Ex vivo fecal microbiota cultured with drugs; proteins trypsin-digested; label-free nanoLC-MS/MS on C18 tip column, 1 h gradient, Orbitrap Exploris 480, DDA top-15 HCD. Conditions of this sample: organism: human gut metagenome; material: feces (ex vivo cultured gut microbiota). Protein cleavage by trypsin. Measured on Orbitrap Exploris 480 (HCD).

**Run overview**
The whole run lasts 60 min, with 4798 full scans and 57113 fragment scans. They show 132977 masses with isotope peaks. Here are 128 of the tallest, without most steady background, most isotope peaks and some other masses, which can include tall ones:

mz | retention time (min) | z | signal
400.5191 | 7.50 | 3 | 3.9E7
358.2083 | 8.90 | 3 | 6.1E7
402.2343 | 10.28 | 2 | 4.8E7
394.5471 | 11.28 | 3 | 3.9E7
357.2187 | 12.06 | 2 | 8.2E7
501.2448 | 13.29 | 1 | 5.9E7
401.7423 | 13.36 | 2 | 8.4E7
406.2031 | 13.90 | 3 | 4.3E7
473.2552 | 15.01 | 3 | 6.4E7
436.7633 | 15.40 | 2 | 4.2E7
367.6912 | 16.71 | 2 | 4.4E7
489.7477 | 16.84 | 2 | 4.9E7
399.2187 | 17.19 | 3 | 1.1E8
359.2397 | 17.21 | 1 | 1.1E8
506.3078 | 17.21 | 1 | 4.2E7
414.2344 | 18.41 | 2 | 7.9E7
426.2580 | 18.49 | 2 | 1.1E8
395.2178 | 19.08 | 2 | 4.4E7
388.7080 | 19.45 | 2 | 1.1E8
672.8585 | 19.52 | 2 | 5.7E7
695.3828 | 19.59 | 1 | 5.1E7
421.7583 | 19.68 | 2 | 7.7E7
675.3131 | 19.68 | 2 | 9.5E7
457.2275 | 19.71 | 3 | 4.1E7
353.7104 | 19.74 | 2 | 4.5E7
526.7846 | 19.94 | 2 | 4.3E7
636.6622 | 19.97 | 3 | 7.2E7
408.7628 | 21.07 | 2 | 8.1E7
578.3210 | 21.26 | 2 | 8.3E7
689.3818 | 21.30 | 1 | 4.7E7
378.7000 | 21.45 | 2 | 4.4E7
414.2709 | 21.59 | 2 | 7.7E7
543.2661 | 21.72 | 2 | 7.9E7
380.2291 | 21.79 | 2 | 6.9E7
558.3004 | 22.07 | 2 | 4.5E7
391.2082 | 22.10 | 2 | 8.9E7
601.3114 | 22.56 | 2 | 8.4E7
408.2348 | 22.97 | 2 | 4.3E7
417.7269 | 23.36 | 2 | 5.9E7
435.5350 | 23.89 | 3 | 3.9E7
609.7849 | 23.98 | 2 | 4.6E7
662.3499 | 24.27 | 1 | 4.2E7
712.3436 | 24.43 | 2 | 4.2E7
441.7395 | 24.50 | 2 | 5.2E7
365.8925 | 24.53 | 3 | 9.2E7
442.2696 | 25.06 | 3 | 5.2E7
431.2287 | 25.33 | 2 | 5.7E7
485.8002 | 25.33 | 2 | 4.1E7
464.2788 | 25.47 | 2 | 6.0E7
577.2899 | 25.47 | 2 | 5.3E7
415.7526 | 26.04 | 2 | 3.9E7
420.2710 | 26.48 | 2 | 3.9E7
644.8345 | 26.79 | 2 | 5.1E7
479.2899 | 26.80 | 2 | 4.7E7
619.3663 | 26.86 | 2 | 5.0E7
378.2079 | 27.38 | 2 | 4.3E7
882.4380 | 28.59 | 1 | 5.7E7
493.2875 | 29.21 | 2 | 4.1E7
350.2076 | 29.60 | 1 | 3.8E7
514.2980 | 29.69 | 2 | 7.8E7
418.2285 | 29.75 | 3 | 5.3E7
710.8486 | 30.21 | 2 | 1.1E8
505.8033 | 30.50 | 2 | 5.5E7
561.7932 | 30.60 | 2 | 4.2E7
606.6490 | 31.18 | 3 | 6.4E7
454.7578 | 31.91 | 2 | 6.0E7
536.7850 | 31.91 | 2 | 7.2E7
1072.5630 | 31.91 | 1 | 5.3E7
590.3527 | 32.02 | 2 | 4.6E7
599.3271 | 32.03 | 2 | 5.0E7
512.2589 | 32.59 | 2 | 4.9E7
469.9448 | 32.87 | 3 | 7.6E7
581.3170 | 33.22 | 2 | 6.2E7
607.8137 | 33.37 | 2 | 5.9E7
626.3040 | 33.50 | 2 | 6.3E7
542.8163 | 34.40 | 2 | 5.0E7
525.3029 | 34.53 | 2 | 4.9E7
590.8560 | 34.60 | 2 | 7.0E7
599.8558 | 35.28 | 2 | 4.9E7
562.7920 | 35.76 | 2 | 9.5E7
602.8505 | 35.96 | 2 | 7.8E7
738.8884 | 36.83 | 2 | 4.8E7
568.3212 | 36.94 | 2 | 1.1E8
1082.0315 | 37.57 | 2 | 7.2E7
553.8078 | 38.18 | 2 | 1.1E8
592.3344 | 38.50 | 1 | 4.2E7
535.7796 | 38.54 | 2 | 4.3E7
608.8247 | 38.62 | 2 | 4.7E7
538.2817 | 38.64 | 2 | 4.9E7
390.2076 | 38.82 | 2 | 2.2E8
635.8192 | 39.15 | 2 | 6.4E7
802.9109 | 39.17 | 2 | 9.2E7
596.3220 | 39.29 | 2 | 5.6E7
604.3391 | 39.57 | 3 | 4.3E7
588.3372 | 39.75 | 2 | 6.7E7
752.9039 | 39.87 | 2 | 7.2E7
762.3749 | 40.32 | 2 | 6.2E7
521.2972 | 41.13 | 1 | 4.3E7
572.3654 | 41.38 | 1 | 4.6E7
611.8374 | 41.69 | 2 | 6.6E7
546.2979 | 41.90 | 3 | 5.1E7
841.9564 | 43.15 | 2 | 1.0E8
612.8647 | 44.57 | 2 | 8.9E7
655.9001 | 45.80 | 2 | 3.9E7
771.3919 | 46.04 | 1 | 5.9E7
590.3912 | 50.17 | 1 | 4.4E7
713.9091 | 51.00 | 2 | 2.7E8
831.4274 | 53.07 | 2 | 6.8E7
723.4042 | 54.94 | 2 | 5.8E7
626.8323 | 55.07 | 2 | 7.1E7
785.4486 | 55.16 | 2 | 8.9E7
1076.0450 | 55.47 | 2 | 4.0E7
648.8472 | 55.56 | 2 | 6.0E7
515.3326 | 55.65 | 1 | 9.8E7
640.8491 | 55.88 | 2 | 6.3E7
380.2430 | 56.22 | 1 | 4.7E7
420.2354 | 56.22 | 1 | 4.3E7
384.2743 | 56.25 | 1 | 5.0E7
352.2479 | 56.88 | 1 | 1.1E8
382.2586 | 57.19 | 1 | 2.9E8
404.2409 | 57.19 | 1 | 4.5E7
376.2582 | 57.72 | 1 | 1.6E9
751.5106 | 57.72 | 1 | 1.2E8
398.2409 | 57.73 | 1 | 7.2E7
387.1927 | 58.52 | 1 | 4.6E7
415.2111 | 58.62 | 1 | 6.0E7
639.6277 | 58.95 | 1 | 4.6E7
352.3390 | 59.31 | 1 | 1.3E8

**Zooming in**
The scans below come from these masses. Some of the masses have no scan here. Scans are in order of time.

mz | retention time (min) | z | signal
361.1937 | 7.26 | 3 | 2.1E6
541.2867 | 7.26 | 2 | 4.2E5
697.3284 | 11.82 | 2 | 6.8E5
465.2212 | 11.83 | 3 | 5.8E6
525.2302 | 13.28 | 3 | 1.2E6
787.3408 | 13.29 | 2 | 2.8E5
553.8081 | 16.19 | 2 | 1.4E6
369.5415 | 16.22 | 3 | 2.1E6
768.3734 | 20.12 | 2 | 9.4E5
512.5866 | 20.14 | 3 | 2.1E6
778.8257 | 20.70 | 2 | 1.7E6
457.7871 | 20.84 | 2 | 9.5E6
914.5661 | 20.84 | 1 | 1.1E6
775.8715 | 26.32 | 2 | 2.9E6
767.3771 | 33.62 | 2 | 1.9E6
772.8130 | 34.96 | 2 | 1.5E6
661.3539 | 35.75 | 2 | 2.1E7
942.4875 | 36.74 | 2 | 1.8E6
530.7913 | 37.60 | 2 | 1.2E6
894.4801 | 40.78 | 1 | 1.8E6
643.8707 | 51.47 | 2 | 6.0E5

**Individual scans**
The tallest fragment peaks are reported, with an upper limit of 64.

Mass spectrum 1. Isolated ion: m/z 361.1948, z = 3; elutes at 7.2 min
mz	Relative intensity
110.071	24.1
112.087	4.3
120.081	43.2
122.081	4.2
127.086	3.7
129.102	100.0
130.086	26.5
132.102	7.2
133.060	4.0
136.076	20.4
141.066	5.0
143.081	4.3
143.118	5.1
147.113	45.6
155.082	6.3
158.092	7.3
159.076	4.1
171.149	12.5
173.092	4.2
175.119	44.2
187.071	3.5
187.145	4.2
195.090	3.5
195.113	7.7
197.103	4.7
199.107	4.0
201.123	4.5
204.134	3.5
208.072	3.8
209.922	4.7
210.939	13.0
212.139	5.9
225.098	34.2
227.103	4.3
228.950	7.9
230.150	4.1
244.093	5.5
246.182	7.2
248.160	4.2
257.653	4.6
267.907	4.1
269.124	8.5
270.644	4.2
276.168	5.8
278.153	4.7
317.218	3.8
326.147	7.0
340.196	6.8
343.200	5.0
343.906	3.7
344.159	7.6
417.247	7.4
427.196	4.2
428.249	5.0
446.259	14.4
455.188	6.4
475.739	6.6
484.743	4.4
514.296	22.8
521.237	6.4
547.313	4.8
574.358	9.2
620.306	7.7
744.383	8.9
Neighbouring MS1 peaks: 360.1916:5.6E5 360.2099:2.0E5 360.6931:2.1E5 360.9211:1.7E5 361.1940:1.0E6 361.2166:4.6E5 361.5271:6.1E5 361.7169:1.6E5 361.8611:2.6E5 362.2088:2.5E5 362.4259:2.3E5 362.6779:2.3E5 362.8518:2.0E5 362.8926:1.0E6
Ranking:
  ISHTEPGNVK - 99%
Labelled peaks: 110.071 -> Imm-H, 129.102 -> y1-H2O, 130.086 -> y1-NH3, 147.113 -> y1, 201.123 -> b2, 246.182 -> y2, 257.653 -> y5++, 269.124 -> internal-PGN, 326.147 -> internal-SHT, 343.200 -> y3-NH3, 417.247 -> y4, 455.188 -> internal-SHTE, 475.739 -> y9-H2O++, 484.743 -> y9++, 514.296 -> y5, 744.383 -> y7

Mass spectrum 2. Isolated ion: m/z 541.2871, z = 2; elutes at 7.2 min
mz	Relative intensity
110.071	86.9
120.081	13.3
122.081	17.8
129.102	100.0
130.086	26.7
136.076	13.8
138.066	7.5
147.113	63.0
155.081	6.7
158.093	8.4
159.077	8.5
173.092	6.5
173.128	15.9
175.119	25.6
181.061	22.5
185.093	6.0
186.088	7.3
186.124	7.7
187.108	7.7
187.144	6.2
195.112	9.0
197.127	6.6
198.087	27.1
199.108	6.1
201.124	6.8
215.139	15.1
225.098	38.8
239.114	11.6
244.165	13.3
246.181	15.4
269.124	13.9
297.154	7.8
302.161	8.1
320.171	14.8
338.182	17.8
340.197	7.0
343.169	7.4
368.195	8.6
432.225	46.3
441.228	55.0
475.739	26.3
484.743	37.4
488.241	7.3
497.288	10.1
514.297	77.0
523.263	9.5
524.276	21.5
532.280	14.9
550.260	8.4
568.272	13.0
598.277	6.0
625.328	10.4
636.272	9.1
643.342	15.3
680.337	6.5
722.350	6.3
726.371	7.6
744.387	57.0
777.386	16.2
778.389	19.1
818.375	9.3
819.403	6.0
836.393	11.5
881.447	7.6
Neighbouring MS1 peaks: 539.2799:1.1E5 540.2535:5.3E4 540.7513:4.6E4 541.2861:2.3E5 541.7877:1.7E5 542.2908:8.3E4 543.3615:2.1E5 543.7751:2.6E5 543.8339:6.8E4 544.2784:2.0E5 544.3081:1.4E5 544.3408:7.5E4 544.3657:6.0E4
Same neutral mass as scan 1, in a different charge state and at about the same time. Recurring here: scan 1's b2, y1, y2, y5, y7 and y9++.
Ranking:
  ISHTEPGNVK - 99%
Labelled peaks: 110.071 -> Imm-H, 129.102 -> y1-H2O, 130.086 -> y1-NH3, 147.113 -> y1, 155.081 -> internal-PG, 173.128 -> a2, 201.124 -> b2, 225.098 -> internal-SH, 239.114 -> internal-HT, 246.181 -> y2, 269.124 -> internal-PGN, 320.171 -> b3-H2O, 338.182 -> b3, 368.195 -> internal-PGNV, 432.225 -> y8-H2O++, 441.228 -> y8++, 475.739 -> y9-H2O++, 484.743 -> y9++, 514.297 -> y5, 532.280 -> parent-H2O++, 550.260 -> b5-H2O, 568.272 -> b5, 625.328 -> y6-H2O, 643.342 -> y6, 722.350 -> b7, 726.371 -> y7-H2O, 744.387 -> y7, 818.375 -> b8-H2O, 836.393 -> b8, 881.447 -> y8

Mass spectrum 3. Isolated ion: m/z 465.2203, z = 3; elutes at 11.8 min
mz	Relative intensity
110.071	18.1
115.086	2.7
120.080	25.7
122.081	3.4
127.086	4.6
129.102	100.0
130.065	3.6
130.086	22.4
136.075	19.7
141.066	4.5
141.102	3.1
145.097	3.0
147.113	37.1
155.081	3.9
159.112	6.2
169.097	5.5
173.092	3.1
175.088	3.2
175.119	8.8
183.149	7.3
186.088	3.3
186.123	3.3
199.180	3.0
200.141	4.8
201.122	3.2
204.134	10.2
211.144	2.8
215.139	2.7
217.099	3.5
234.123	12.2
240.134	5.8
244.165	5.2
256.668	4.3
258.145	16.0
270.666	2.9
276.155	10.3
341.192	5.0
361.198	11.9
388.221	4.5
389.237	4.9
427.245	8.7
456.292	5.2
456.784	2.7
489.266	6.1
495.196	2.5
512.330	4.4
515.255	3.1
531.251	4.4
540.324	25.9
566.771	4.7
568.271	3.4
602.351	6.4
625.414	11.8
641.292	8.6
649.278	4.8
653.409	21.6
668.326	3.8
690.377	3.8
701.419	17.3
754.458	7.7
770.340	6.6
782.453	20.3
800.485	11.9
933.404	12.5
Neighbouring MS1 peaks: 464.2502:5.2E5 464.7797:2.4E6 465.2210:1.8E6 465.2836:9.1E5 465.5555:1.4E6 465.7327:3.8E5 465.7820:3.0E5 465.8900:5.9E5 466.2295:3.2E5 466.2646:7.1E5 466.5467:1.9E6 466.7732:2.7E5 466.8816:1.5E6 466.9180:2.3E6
Ranking:
  NFAKYEGNEHGK - 99%
Labelled peaks: 110.071 -> Imm-H, 120.080 -> Imm-F, 129.102 -> y1-H2O, 130.086 -> y1-NH3, 136.075 -> Imm-Y, 147.113 -> y1, 186.123 -> y2-H2O, 204.134 -> y2, 234.123 -> a2, 341.192 -> y3, 531.251 -> y9++, 566.771 -> y10++, 641.292 -> y6, 770.340 -> y7, 933.404 -> y8

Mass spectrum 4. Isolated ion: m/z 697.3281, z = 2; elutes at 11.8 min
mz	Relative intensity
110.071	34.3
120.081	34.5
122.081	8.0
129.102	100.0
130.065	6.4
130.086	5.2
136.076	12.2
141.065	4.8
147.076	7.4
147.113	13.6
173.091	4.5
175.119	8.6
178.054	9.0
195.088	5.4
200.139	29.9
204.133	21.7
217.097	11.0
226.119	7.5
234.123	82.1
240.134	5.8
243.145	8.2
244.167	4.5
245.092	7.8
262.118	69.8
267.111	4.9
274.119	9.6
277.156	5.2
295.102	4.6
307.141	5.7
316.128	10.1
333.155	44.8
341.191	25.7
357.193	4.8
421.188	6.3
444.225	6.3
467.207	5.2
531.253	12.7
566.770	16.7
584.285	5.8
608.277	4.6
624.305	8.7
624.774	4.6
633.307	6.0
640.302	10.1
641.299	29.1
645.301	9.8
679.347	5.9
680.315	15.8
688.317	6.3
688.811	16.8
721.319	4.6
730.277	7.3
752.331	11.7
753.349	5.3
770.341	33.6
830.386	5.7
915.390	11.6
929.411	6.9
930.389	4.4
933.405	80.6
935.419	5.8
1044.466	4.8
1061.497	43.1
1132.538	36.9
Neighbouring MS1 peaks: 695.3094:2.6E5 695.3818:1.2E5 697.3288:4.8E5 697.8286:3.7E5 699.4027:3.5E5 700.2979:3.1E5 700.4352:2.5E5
Same neutral mass as scan 3, at another charge and at about the same time. Shared peaks include that scan's y1, y2, y3, y6, y7, y8, y9++ and y10++.
Ranking:
  NFAKYEGNEHGK - 99%
Labelled peaks: 110.071 -> Imm-H, 120.081 -> Imm-F, 129.102 -> y1-H2O, 130.086 -> y1-NH3, 136.076 -> Imm-Y, 147.113 -> y1, 195.088 -> internal-HG, 200.139 -> internal-AK, 204.133 -> y2, 234.123 -> a2, 245.092 -> b2-NH3, 262.118 -> b2, 316.128 -> b3-NH3, 333.155 -> b3, 341.191 -> y3, 444.225 -> b4-NH3, 467.207 -> y8++, 531.253 -> y9++, 566.770 -> y10++, 584.285 -> y5, 624.305 -> b5, 640.302 -> y11++, 641.299 -> y6, 688.317 -> parent-H2O++, 688.811 -> parent-NH3++, 752.331 -> y7-H2O, 753.349 -> b6, 770.341 -> y7, 915.390 -> y8-H2O, 933.405 -> y8, 1044.466 -> y9-NH3, 1061.497 -> y9, 1132.538 -> y10

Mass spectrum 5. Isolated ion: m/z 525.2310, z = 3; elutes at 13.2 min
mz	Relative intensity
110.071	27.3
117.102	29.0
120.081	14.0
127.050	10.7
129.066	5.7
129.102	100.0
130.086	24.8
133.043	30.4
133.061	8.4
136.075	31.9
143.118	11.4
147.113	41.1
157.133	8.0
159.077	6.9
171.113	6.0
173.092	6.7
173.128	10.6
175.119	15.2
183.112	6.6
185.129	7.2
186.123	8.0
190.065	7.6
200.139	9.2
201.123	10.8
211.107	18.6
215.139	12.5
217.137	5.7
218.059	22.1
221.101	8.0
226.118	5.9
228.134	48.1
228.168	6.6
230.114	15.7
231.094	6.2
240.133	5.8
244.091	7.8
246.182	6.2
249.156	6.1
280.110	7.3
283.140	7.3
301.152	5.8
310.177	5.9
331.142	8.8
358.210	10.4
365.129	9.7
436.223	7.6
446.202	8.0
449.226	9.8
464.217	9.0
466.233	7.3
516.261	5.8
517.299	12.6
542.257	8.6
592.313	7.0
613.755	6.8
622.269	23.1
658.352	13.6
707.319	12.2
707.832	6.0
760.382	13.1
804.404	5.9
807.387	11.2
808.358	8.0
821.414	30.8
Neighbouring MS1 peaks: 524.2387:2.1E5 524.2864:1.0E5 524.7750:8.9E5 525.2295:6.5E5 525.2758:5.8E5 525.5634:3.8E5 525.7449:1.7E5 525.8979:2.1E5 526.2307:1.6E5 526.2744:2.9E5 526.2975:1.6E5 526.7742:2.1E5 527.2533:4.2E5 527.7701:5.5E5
Ranking:
  C(+57.02)GIC(+57.02)GEHGGEPSSVK - 99%
Labelled peaks: 110.071 -> Imm-H, 129.102 -> y1-H2O, 130.086 -> y1-NH3, 133.043 -> a1, 147.113 -> y1, 190.065 -> a2, 218.059 -> b2, 228.168 -> y2-H2O, 244.091 -> internal-GGE, 246.182 -> y2, 331.142 -> b3, 449.226 -> y9++, 517.299 -> y5, 542.257 -> y11++, 613.755 -> y12-NH3++, 622.269 -> y12++, 707.319 -> y14++, 760.382 -> y8

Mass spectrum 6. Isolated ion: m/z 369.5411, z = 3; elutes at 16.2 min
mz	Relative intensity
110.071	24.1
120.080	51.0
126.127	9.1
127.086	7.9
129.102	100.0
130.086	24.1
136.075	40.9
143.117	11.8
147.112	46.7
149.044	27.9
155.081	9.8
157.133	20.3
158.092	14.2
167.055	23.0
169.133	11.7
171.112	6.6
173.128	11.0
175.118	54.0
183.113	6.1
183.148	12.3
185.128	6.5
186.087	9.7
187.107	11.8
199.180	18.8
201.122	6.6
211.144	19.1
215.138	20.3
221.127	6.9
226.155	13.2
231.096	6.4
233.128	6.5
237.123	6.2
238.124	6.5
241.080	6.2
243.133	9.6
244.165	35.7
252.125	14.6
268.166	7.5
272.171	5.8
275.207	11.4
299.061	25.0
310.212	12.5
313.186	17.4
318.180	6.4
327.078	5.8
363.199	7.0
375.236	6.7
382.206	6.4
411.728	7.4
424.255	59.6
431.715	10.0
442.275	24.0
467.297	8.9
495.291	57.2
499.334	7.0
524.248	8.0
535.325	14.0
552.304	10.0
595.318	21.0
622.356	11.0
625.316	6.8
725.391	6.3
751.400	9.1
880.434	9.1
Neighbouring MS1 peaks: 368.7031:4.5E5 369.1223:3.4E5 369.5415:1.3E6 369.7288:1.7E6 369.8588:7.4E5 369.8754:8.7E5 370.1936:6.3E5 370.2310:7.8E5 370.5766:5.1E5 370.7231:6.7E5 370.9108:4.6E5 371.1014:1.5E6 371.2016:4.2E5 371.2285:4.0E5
Ranking:
  LLEESPYKK - 99%
Labelled peaks: 129.102 -> y1-H2O, 130.086 -> y1-NH3, 136.075 -> Imm-Y, 147.112 -> y1, 199.180 -> a2, 268.166 -> y4++, 275.207 -> y2, 431.715 -> y7-H2O++, 535.325 -> y4, 622.356 -> y5, 751.400 -> y6, 880.434 -> y7

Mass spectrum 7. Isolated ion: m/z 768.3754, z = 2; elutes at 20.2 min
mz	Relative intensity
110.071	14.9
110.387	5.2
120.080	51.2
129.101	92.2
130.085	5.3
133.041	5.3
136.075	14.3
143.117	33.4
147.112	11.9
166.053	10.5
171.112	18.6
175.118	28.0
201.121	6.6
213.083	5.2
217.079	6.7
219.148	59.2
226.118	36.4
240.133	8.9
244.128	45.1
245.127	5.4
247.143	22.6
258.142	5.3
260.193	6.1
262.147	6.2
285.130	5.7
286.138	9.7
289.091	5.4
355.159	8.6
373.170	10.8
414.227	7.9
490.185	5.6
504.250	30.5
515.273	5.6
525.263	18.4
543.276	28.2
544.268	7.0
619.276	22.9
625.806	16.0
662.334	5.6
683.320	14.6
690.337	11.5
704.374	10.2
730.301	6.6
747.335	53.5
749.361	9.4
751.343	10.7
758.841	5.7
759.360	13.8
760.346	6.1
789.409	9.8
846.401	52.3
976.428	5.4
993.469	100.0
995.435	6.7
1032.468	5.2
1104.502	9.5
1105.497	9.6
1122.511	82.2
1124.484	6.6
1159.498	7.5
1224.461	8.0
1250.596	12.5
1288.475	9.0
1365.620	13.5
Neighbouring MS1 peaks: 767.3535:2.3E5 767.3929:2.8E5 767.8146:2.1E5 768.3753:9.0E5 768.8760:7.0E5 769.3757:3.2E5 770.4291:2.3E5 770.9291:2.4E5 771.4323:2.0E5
Ranking:
  GIDKEFVQDNQSR - 99%
Labelled peaks: 120.080 -> Imm-F, 143.117 -> a2, 171.112 -> b2, 175.118 -> y1, 219.148 -> internal-FV-CO, 244.128 -> internal-DK, 247.143 -> internal-FV, 258.142 -> a3, 262.147 -> y2, 286.138 -> b3, 355.159 -> internal-DKE-H2O, 373.170 -> internal-DKE, 414.227 -> b4, 504.250 -> y4, 525.263 -> b5-H2O, 543.276 -> b5, 619.276 -> y5, 625.806 -> y10++, 683.320 -> y11++, 690.337 -> b6, 730.301 -> y6-NH3, 747.335 -> y6, 759.360 -> parent-H2O++, 789.409 -> b7, 846.401 -> y7, 993.469 -> y8, 1104.502 -> y9-H2O, 1105.497 -> y9-H2O isotope, 1122.511 -> y9, 1250.596 -> y10, 1365.620 -> y11

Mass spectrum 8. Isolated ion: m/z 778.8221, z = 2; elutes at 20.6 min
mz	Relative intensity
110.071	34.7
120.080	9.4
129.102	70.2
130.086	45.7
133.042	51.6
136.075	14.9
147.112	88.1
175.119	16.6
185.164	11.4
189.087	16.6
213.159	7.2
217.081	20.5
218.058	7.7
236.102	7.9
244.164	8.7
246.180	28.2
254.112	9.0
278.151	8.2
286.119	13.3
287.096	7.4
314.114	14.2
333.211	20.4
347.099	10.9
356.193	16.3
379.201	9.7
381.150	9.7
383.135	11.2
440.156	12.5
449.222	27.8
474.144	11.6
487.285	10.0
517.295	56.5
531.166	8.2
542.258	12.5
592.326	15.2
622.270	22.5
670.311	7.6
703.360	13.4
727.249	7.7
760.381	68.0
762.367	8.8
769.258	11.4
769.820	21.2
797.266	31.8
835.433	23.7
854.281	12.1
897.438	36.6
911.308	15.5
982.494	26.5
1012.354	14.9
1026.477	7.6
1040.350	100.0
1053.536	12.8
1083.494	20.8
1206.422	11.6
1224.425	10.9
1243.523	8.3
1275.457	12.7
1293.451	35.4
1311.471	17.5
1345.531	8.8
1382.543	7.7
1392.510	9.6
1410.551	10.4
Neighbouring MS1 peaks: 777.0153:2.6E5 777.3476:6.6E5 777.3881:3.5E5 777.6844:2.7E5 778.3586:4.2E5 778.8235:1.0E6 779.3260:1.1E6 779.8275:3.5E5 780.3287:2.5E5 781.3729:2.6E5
Relative to scan 5, this peptide measures about 17.04 Da lighter. The peaks in common include scan 5's y1, y2, y5, y8, y9++, y11++ and y12++.
Ranking:
  C(+39.99)GIC(+57.02)GEHGGEPSSVK - 70%
Labelled peaks: 110.071 -> Imm-H, 129.102 -> y1-H2O, 130.086 -> y1-NH3, 133.042 -> Imm-C(cam), 147.112 -> y1, 218.058 -> internal-C(+57.02)G, 246.180 -> y2, 286.119 -> a3, 314.114 -> b3, 333.211 -> y3, 347.099 -> internal-C(+57.02)GE, 381.150 -> internal-GEHG, 449.222 -> y9++, 474.144 -> b4, 517.295 -> y5, 531.166 -> b5, 542.258 -> y11++, 622.270 -> y12++, 703.360 -> y7, 760.381 -> y8, 769.820 -> parent-H2O++, 797.266 -> b7, 854.281 -> b8, 897.438 -> y9, 911.308 -> b9, 1012.354 -> a10, 1026.477 -> y10, 1040.350 -> b10, 1083.494 -> y11, 1206.422 -> b12-H2O, 1224.425 -> b12, 1243.523 -> y12, 1293.451 -> b13-H2O, 1311.471 -> b13, 1392.510 -> b14-H2O

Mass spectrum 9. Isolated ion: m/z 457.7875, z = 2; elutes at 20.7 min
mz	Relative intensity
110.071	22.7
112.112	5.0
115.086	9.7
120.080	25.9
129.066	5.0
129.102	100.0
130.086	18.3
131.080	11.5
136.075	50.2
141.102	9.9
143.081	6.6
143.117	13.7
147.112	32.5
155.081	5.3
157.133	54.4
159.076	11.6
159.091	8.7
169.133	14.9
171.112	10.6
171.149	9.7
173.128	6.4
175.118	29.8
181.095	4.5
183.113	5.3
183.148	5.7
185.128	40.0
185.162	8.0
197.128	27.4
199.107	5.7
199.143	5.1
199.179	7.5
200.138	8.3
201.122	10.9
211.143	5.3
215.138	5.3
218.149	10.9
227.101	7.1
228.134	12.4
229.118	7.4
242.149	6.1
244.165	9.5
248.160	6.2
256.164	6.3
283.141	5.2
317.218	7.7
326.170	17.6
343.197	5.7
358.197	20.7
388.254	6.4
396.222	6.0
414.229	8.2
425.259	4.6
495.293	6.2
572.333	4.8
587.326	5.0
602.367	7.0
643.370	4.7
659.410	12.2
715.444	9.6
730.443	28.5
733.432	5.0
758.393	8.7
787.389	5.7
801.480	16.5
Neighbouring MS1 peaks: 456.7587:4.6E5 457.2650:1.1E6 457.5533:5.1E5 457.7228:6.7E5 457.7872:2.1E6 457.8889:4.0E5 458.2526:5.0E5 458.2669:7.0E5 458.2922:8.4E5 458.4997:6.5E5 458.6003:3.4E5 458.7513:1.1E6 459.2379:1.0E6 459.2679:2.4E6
Ranking:
  LAAGTLAVAK - 99%
Labelled peaks: 129.102 -> y1-H2O, 130.086 -> y1-NH3, 147.112 -> y1, 157.133 -> a2, 185.128 -> b2, 200.138 -> y2-H2O, 201.122 -> y2-NH3, 218.149 -> y2, 242.149 -> internal-AVA, 256.164 -> b3, 317.218 -> y3, 343.197 -> internal-AGTL, 388.254 -> y4, 396.222 -> b5-H2O, 414.229 -> b5, 659.410 -> y7, 730.443 -> y8, 801.480 -> y9

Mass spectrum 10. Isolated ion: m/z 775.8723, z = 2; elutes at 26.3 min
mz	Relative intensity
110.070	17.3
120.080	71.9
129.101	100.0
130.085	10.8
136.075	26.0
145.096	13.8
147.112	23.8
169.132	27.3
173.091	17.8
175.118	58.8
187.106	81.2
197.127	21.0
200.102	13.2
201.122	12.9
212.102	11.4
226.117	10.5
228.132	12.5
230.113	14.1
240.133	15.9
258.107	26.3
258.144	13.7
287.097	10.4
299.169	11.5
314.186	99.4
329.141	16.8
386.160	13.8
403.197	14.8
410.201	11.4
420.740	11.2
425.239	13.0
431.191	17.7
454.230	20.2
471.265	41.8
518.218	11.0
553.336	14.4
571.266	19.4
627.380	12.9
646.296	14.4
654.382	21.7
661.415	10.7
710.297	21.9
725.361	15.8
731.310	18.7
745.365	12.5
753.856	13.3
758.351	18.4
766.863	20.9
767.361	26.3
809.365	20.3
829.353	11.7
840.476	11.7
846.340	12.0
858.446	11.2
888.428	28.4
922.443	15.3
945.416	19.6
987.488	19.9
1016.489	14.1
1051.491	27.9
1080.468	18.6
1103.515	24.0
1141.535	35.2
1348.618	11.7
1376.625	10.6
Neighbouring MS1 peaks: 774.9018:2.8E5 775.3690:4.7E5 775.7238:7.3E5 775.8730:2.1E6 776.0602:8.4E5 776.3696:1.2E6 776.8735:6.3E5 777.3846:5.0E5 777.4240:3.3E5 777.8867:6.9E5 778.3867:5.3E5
Ranking:
  VGDNIEIVGM(+15.99)TEEK selected as M+1 - 85%
Labelled peaks: 129.101 -> a2, 130.085 -> y1-NH3, 147.112 -> y1, 258.144 -> y2-H2O, 386.160 -> b4, 646.296 -> y6-CH4SO, 710.297 -> y6, 745.365 -> y7-CH4SO, 809.365 -> y7, 858.446 -> y8-CH4SO, 922.443 -> y8, 987.488 -> y9-CH4SO, 1051.491 -> y9, 1376.625 -> y12-NH3

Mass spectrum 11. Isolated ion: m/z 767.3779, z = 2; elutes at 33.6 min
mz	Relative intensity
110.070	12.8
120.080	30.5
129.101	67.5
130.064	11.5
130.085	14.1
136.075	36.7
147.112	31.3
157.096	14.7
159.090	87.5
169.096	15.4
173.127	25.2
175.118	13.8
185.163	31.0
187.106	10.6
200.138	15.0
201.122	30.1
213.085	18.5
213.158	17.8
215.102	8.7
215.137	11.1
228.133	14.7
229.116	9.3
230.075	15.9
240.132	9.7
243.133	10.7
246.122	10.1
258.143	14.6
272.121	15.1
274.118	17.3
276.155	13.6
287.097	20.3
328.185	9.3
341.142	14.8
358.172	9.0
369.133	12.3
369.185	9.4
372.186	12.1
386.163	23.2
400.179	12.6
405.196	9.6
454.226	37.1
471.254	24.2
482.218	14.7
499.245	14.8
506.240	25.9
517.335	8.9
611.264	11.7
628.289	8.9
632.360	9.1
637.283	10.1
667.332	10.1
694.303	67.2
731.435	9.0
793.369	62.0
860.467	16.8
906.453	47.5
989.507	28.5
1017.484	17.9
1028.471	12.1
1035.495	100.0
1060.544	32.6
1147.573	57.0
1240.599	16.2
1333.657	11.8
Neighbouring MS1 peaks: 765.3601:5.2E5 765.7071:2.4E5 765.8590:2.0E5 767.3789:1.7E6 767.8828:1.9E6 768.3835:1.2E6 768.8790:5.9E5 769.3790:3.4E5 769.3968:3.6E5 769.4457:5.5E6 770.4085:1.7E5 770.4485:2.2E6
Ranking:
  VGDNIEIVGMTEEK - 99%
Labelled peaks: 129.101 -> a2, 130.085 -> y1-NH3, 147.112 -> y1, 157.096 -> b2, 185.163 -> internal-IV-CO, 200.138 -> internal-NI-CO, 213.158 -> internal-IV, 215.137 -> internal-IE-CO, 228.133 -> internal-NI, 230.075 -> internal-DN, 243.133 -> internal-IE, 258.143 -> y2-H2O, 272.121 -> b3, 276.155 -> y2, 287.097 -> internal-GDN, 358.172 -> a4, 386.163 -> b4, 400.179 -> internal-GDNI, 405.196 -> y3, 471.254 -> a5, 482.218 -> b5-NH3, 499.245 -> b5, 506.240 -> y4, 611.264 -> b6-NH3, 628.289 -> b6, 637.283 -> y5, 694.303 -> y6, 793.369 -> y7, 906.453 -> y8, 1017.484 -> y9-H2O, 1035.495 -> y9

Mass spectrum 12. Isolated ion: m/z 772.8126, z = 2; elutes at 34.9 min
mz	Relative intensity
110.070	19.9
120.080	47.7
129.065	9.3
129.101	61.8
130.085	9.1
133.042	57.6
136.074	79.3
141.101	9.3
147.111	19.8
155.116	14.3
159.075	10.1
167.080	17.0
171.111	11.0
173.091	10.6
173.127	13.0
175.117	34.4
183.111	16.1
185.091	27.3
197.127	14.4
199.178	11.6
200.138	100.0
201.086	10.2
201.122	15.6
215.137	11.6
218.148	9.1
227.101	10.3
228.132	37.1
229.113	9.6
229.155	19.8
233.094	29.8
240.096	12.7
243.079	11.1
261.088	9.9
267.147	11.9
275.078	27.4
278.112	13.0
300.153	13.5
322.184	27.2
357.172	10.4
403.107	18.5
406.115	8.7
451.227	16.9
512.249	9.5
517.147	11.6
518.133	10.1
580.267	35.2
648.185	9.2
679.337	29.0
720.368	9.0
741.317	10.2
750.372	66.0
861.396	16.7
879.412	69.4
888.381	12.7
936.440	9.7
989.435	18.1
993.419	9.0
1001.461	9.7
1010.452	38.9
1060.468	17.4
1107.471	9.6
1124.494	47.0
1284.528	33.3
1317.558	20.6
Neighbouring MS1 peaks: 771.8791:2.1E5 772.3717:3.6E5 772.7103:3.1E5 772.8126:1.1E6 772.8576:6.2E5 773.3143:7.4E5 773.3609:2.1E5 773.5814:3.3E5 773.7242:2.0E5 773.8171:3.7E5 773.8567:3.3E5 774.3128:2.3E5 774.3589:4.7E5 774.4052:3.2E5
Ranking:
  EMC(+57.02)NMEAVEEFR - 99%
Labelled peaks: 120.080 -> Imm-F, 133.042 -> Imm-C(cam), 171.111 -> internal-AV, 173.091 -> internal-EA-CO, 175.117 -> y1, 201.086 -> internal-EA, 233.094 -> a2, 243.079 -> b2-H2O, 261.088 -> b2, 275.078 -> internal-C(+57.02)N, 300.153 -> internal-EAV, 322.184 -> y2, 403.107 -> b3-H2O, 406.115 -> internal-MC(+57.02)N, 451.227 -> y3, 517.147 -> b4-H2O, 518.133 -> b4-NH3, 580.267 -> y4, 648.185 -> b5-H2O, 679.337 -> y5, 750.372 -> y6, 861.396 -> y7-H2O, 879.412 -> y7, 993.419 -> y8-NH3, 1010.452 -> y8, 1107.471 -> y9-NH3, 1124.494 -> y9, 1284.528 -> y10

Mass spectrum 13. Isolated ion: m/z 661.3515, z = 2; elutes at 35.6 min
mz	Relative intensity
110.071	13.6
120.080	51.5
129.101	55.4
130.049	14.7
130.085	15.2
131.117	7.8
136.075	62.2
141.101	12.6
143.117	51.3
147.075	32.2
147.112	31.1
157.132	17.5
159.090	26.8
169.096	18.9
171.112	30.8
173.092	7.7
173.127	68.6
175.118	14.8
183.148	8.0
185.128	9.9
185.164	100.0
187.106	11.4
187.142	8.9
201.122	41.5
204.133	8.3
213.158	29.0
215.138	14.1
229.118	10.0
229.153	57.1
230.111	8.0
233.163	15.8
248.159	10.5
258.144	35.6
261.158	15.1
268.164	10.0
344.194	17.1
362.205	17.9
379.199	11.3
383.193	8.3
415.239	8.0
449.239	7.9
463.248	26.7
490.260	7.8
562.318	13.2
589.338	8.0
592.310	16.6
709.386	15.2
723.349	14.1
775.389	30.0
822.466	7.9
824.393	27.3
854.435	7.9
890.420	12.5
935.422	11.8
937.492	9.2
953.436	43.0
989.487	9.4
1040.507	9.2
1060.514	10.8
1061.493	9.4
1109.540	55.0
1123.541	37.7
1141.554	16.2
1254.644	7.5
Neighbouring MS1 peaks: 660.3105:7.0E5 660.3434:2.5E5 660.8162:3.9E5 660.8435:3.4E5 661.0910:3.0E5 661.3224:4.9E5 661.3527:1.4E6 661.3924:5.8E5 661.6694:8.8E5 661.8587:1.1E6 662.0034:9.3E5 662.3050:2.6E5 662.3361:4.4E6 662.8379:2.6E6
Ranking:
  LVGDDLFVTNTK - 99%
Labelled peaks: 120.080 -> Imm-F, 129.101 -> y1-H2O, 130.085 -> y1-NH3, 147.112 -> y1, 185.164 -> a2, 213.158 -> b2, 248.159 -> y2, 344.194 -> y3-H2O, 362.205 -> y3, 463.248 -> y4, 562.318 -> y5, 709.386 -> y6, 822.466 -> y7, 937.492 -> y8, 1109.540 -> y10

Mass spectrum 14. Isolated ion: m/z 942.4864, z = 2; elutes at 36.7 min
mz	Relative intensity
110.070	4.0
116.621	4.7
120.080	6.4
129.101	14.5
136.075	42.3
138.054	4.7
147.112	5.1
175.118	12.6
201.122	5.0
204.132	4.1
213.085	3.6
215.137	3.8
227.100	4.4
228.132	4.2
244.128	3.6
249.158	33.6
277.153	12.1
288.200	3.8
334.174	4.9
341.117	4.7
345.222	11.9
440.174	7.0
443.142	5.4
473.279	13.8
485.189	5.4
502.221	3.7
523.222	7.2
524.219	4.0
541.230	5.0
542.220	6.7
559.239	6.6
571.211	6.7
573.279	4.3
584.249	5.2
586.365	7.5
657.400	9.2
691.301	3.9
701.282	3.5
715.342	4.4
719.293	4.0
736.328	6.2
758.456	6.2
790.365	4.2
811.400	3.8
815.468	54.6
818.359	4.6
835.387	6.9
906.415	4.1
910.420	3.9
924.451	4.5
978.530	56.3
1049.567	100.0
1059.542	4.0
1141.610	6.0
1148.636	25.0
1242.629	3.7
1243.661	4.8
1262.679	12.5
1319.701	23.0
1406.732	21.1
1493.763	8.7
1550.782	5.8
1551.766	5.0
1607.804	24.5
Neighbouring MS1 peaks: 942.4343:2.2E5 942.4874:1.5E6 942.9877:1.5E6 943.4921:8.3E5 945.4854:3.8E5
Ranking:
  YLGGSSGNVAYGTAIQGLR - 99%
Labelled peaks: 136.075 -> Imm-Y, 175.118 -> y1, 228.132 -> internal-LGG, 249.158 -> a2, 277.153 -> b2, 288.200 -> y2, 334.174 -> b3, 345.222 -> y3, 473.279 -> y4, 586.365 -> y5, 657.400 -> y6, 719.293 -> b8-NH3, 736.328 -> b8, 815.468 -> y8, 818.359 -> b9-NH3, 835.387 -> b9, 978.530 -> y9, 1049.567 -> y10, 1148.636 -> y11, 1262.679 -> y12, 1319.701 -> y13, 1406.732 -> y14, 1493.763 -> y15, 1550.782 -> y16, 1607.804 -> y17

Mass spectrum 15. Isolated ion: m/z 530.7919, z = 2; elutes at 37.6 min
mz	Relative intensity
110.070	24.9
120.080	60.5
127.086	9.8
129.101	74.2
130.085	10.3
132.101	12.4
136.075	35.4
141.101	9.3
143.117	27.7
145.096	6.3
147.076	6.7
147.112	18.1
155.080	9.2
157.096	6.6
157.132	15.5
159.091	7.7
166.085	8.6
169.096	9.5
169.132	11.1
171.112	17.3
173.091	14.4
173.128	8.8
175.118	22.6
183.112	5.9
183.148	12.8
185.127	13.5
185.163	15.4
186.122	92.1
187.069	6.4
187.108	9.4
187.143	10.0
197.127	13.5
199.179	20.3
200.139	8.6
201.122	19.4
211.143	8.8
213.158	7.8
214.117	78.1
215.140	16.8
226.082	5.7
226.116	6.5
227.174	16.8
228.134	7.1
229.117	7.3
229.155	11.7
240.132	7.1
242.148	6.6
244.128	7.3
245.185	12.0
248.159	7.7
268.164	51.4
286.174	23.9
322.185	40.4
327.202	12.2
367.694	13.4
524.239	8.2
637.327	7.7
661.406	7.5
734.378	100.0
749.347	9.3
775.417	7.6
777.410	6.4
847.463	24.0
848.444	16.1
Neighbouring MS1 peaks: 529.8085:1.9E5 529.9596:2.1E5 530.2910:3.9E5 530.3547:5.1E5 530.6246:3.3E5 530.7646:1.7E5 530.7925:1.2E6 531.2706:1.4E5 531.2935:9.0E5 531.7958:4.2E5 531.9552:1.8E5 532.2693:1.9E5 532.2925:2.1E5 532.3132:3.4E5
Ranking:
  NVIPLSDFR - 99%
Labelled peaks: 120.080 -> Imm-F, 175.118 -> y1, 186.122 -> a2, 214.117 -> b2, 322.185 -> y2, 327.202 -> b3, 367.694 -> y6++, 524.239 -> y4, 637.327 -> y5, 734.378 -> y6, 847.463 -> y7

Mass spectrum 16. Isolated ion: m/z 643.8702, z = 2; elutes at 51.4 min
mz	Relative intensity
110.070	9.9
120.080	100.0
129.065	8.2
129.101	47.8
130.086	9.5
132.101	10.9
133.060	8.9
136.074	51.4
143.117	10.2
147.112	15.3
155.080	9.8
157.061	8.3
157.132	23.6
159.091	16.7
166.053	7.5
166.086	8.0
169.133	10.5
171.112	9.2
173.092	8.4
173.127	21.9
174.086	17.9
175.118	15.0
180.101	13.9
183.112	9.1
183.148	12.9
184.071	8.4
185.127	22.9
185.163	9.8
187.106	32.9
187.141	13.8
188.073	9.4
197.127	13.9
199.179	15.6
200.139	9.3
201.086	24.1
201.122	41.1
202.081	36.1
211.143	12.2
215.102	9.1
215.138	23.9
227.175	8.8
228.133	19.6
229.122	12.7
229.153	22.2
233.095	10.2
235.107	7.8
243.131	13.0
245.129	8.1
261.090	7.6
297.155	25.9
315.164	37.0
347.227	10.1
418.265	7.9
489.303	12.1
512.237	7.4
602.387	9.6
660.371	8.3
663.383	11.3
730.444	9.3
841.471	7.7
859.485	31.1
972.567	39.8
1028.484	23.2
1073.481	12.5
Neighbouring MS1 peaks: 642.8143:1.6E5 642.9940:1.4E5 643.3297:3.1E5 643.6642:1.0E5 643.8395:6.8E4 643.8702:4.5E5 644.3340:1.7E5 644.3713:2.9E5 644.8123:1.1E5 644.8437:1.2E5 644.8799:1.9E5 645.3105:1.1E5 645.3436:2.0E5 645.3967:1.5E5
Ranking:
  NSIIEQIAATVK - 99%
Labelled peaks: 129.101 -> y1-H2O, 130.086 -> y1-NH3, 147.112 -> y1, 174.086 -> a2, 184.071 -> b2-H2O, 202.081 -> b2, 229.153 -> y2-NH3, 297.155 -> b3-H2O, 315.164 -> b3, 347.227 -> y3, 418.265 -> y4, 489.303 -> y5, 602.387 -> y6, 730.444 -> y7, 841.471 -> y8-H2O, 859.485 -> y8, 972.567 -> y9

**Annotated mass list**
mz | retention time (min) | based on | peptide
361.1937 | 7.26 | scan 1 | ISHTEPGNVK
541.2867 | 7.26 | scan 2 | ISHTEPGNVK
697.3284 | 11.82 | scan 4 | NFAKYEGNEHGK
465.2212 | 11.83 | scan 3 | NFAKYEGNEHGK
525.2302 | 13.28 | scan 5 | C(+57.02)GIC(+57.02)GEHGGEPSSVK
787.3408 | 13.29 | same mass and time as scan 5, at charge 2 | C(+57.02)GIC(+57.02)GEHGGEPSSVK
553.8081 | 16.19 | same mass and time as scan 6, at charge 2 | LLEESPYKK
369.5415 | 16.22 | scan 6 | LLEESPYKK
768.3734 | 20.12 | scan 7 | GIDKEFVQDNQSR
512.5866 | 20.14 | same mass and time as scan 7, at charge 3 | GIDKEFVQDNQSR
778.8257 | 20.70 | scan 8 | C(+39.99)GIC(+57.02)GEHGGEPSSVK (uncertain)
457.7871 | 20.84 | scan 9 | LAAGTLAVAK
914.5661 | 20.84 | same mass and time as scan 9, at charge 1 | LAAGTLAVAK
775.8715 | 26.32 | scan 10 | VGDNIEIVGM(+15.99)TEEK selected as M+1
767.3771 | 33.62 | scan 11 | VGDNIEIVGMTEEK
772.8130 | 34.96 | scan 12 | EMC(+57.02)NMEAVEEFR
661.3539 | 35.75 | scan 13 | LVGDDLFVTNTK
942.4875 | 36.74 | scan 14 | YLGGSSGNVAYGTAIQGLR
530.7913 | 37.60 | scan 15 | NVIPLSDFR
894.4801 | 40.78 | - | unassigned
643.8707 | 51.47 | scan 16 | NSIIEQIAATVK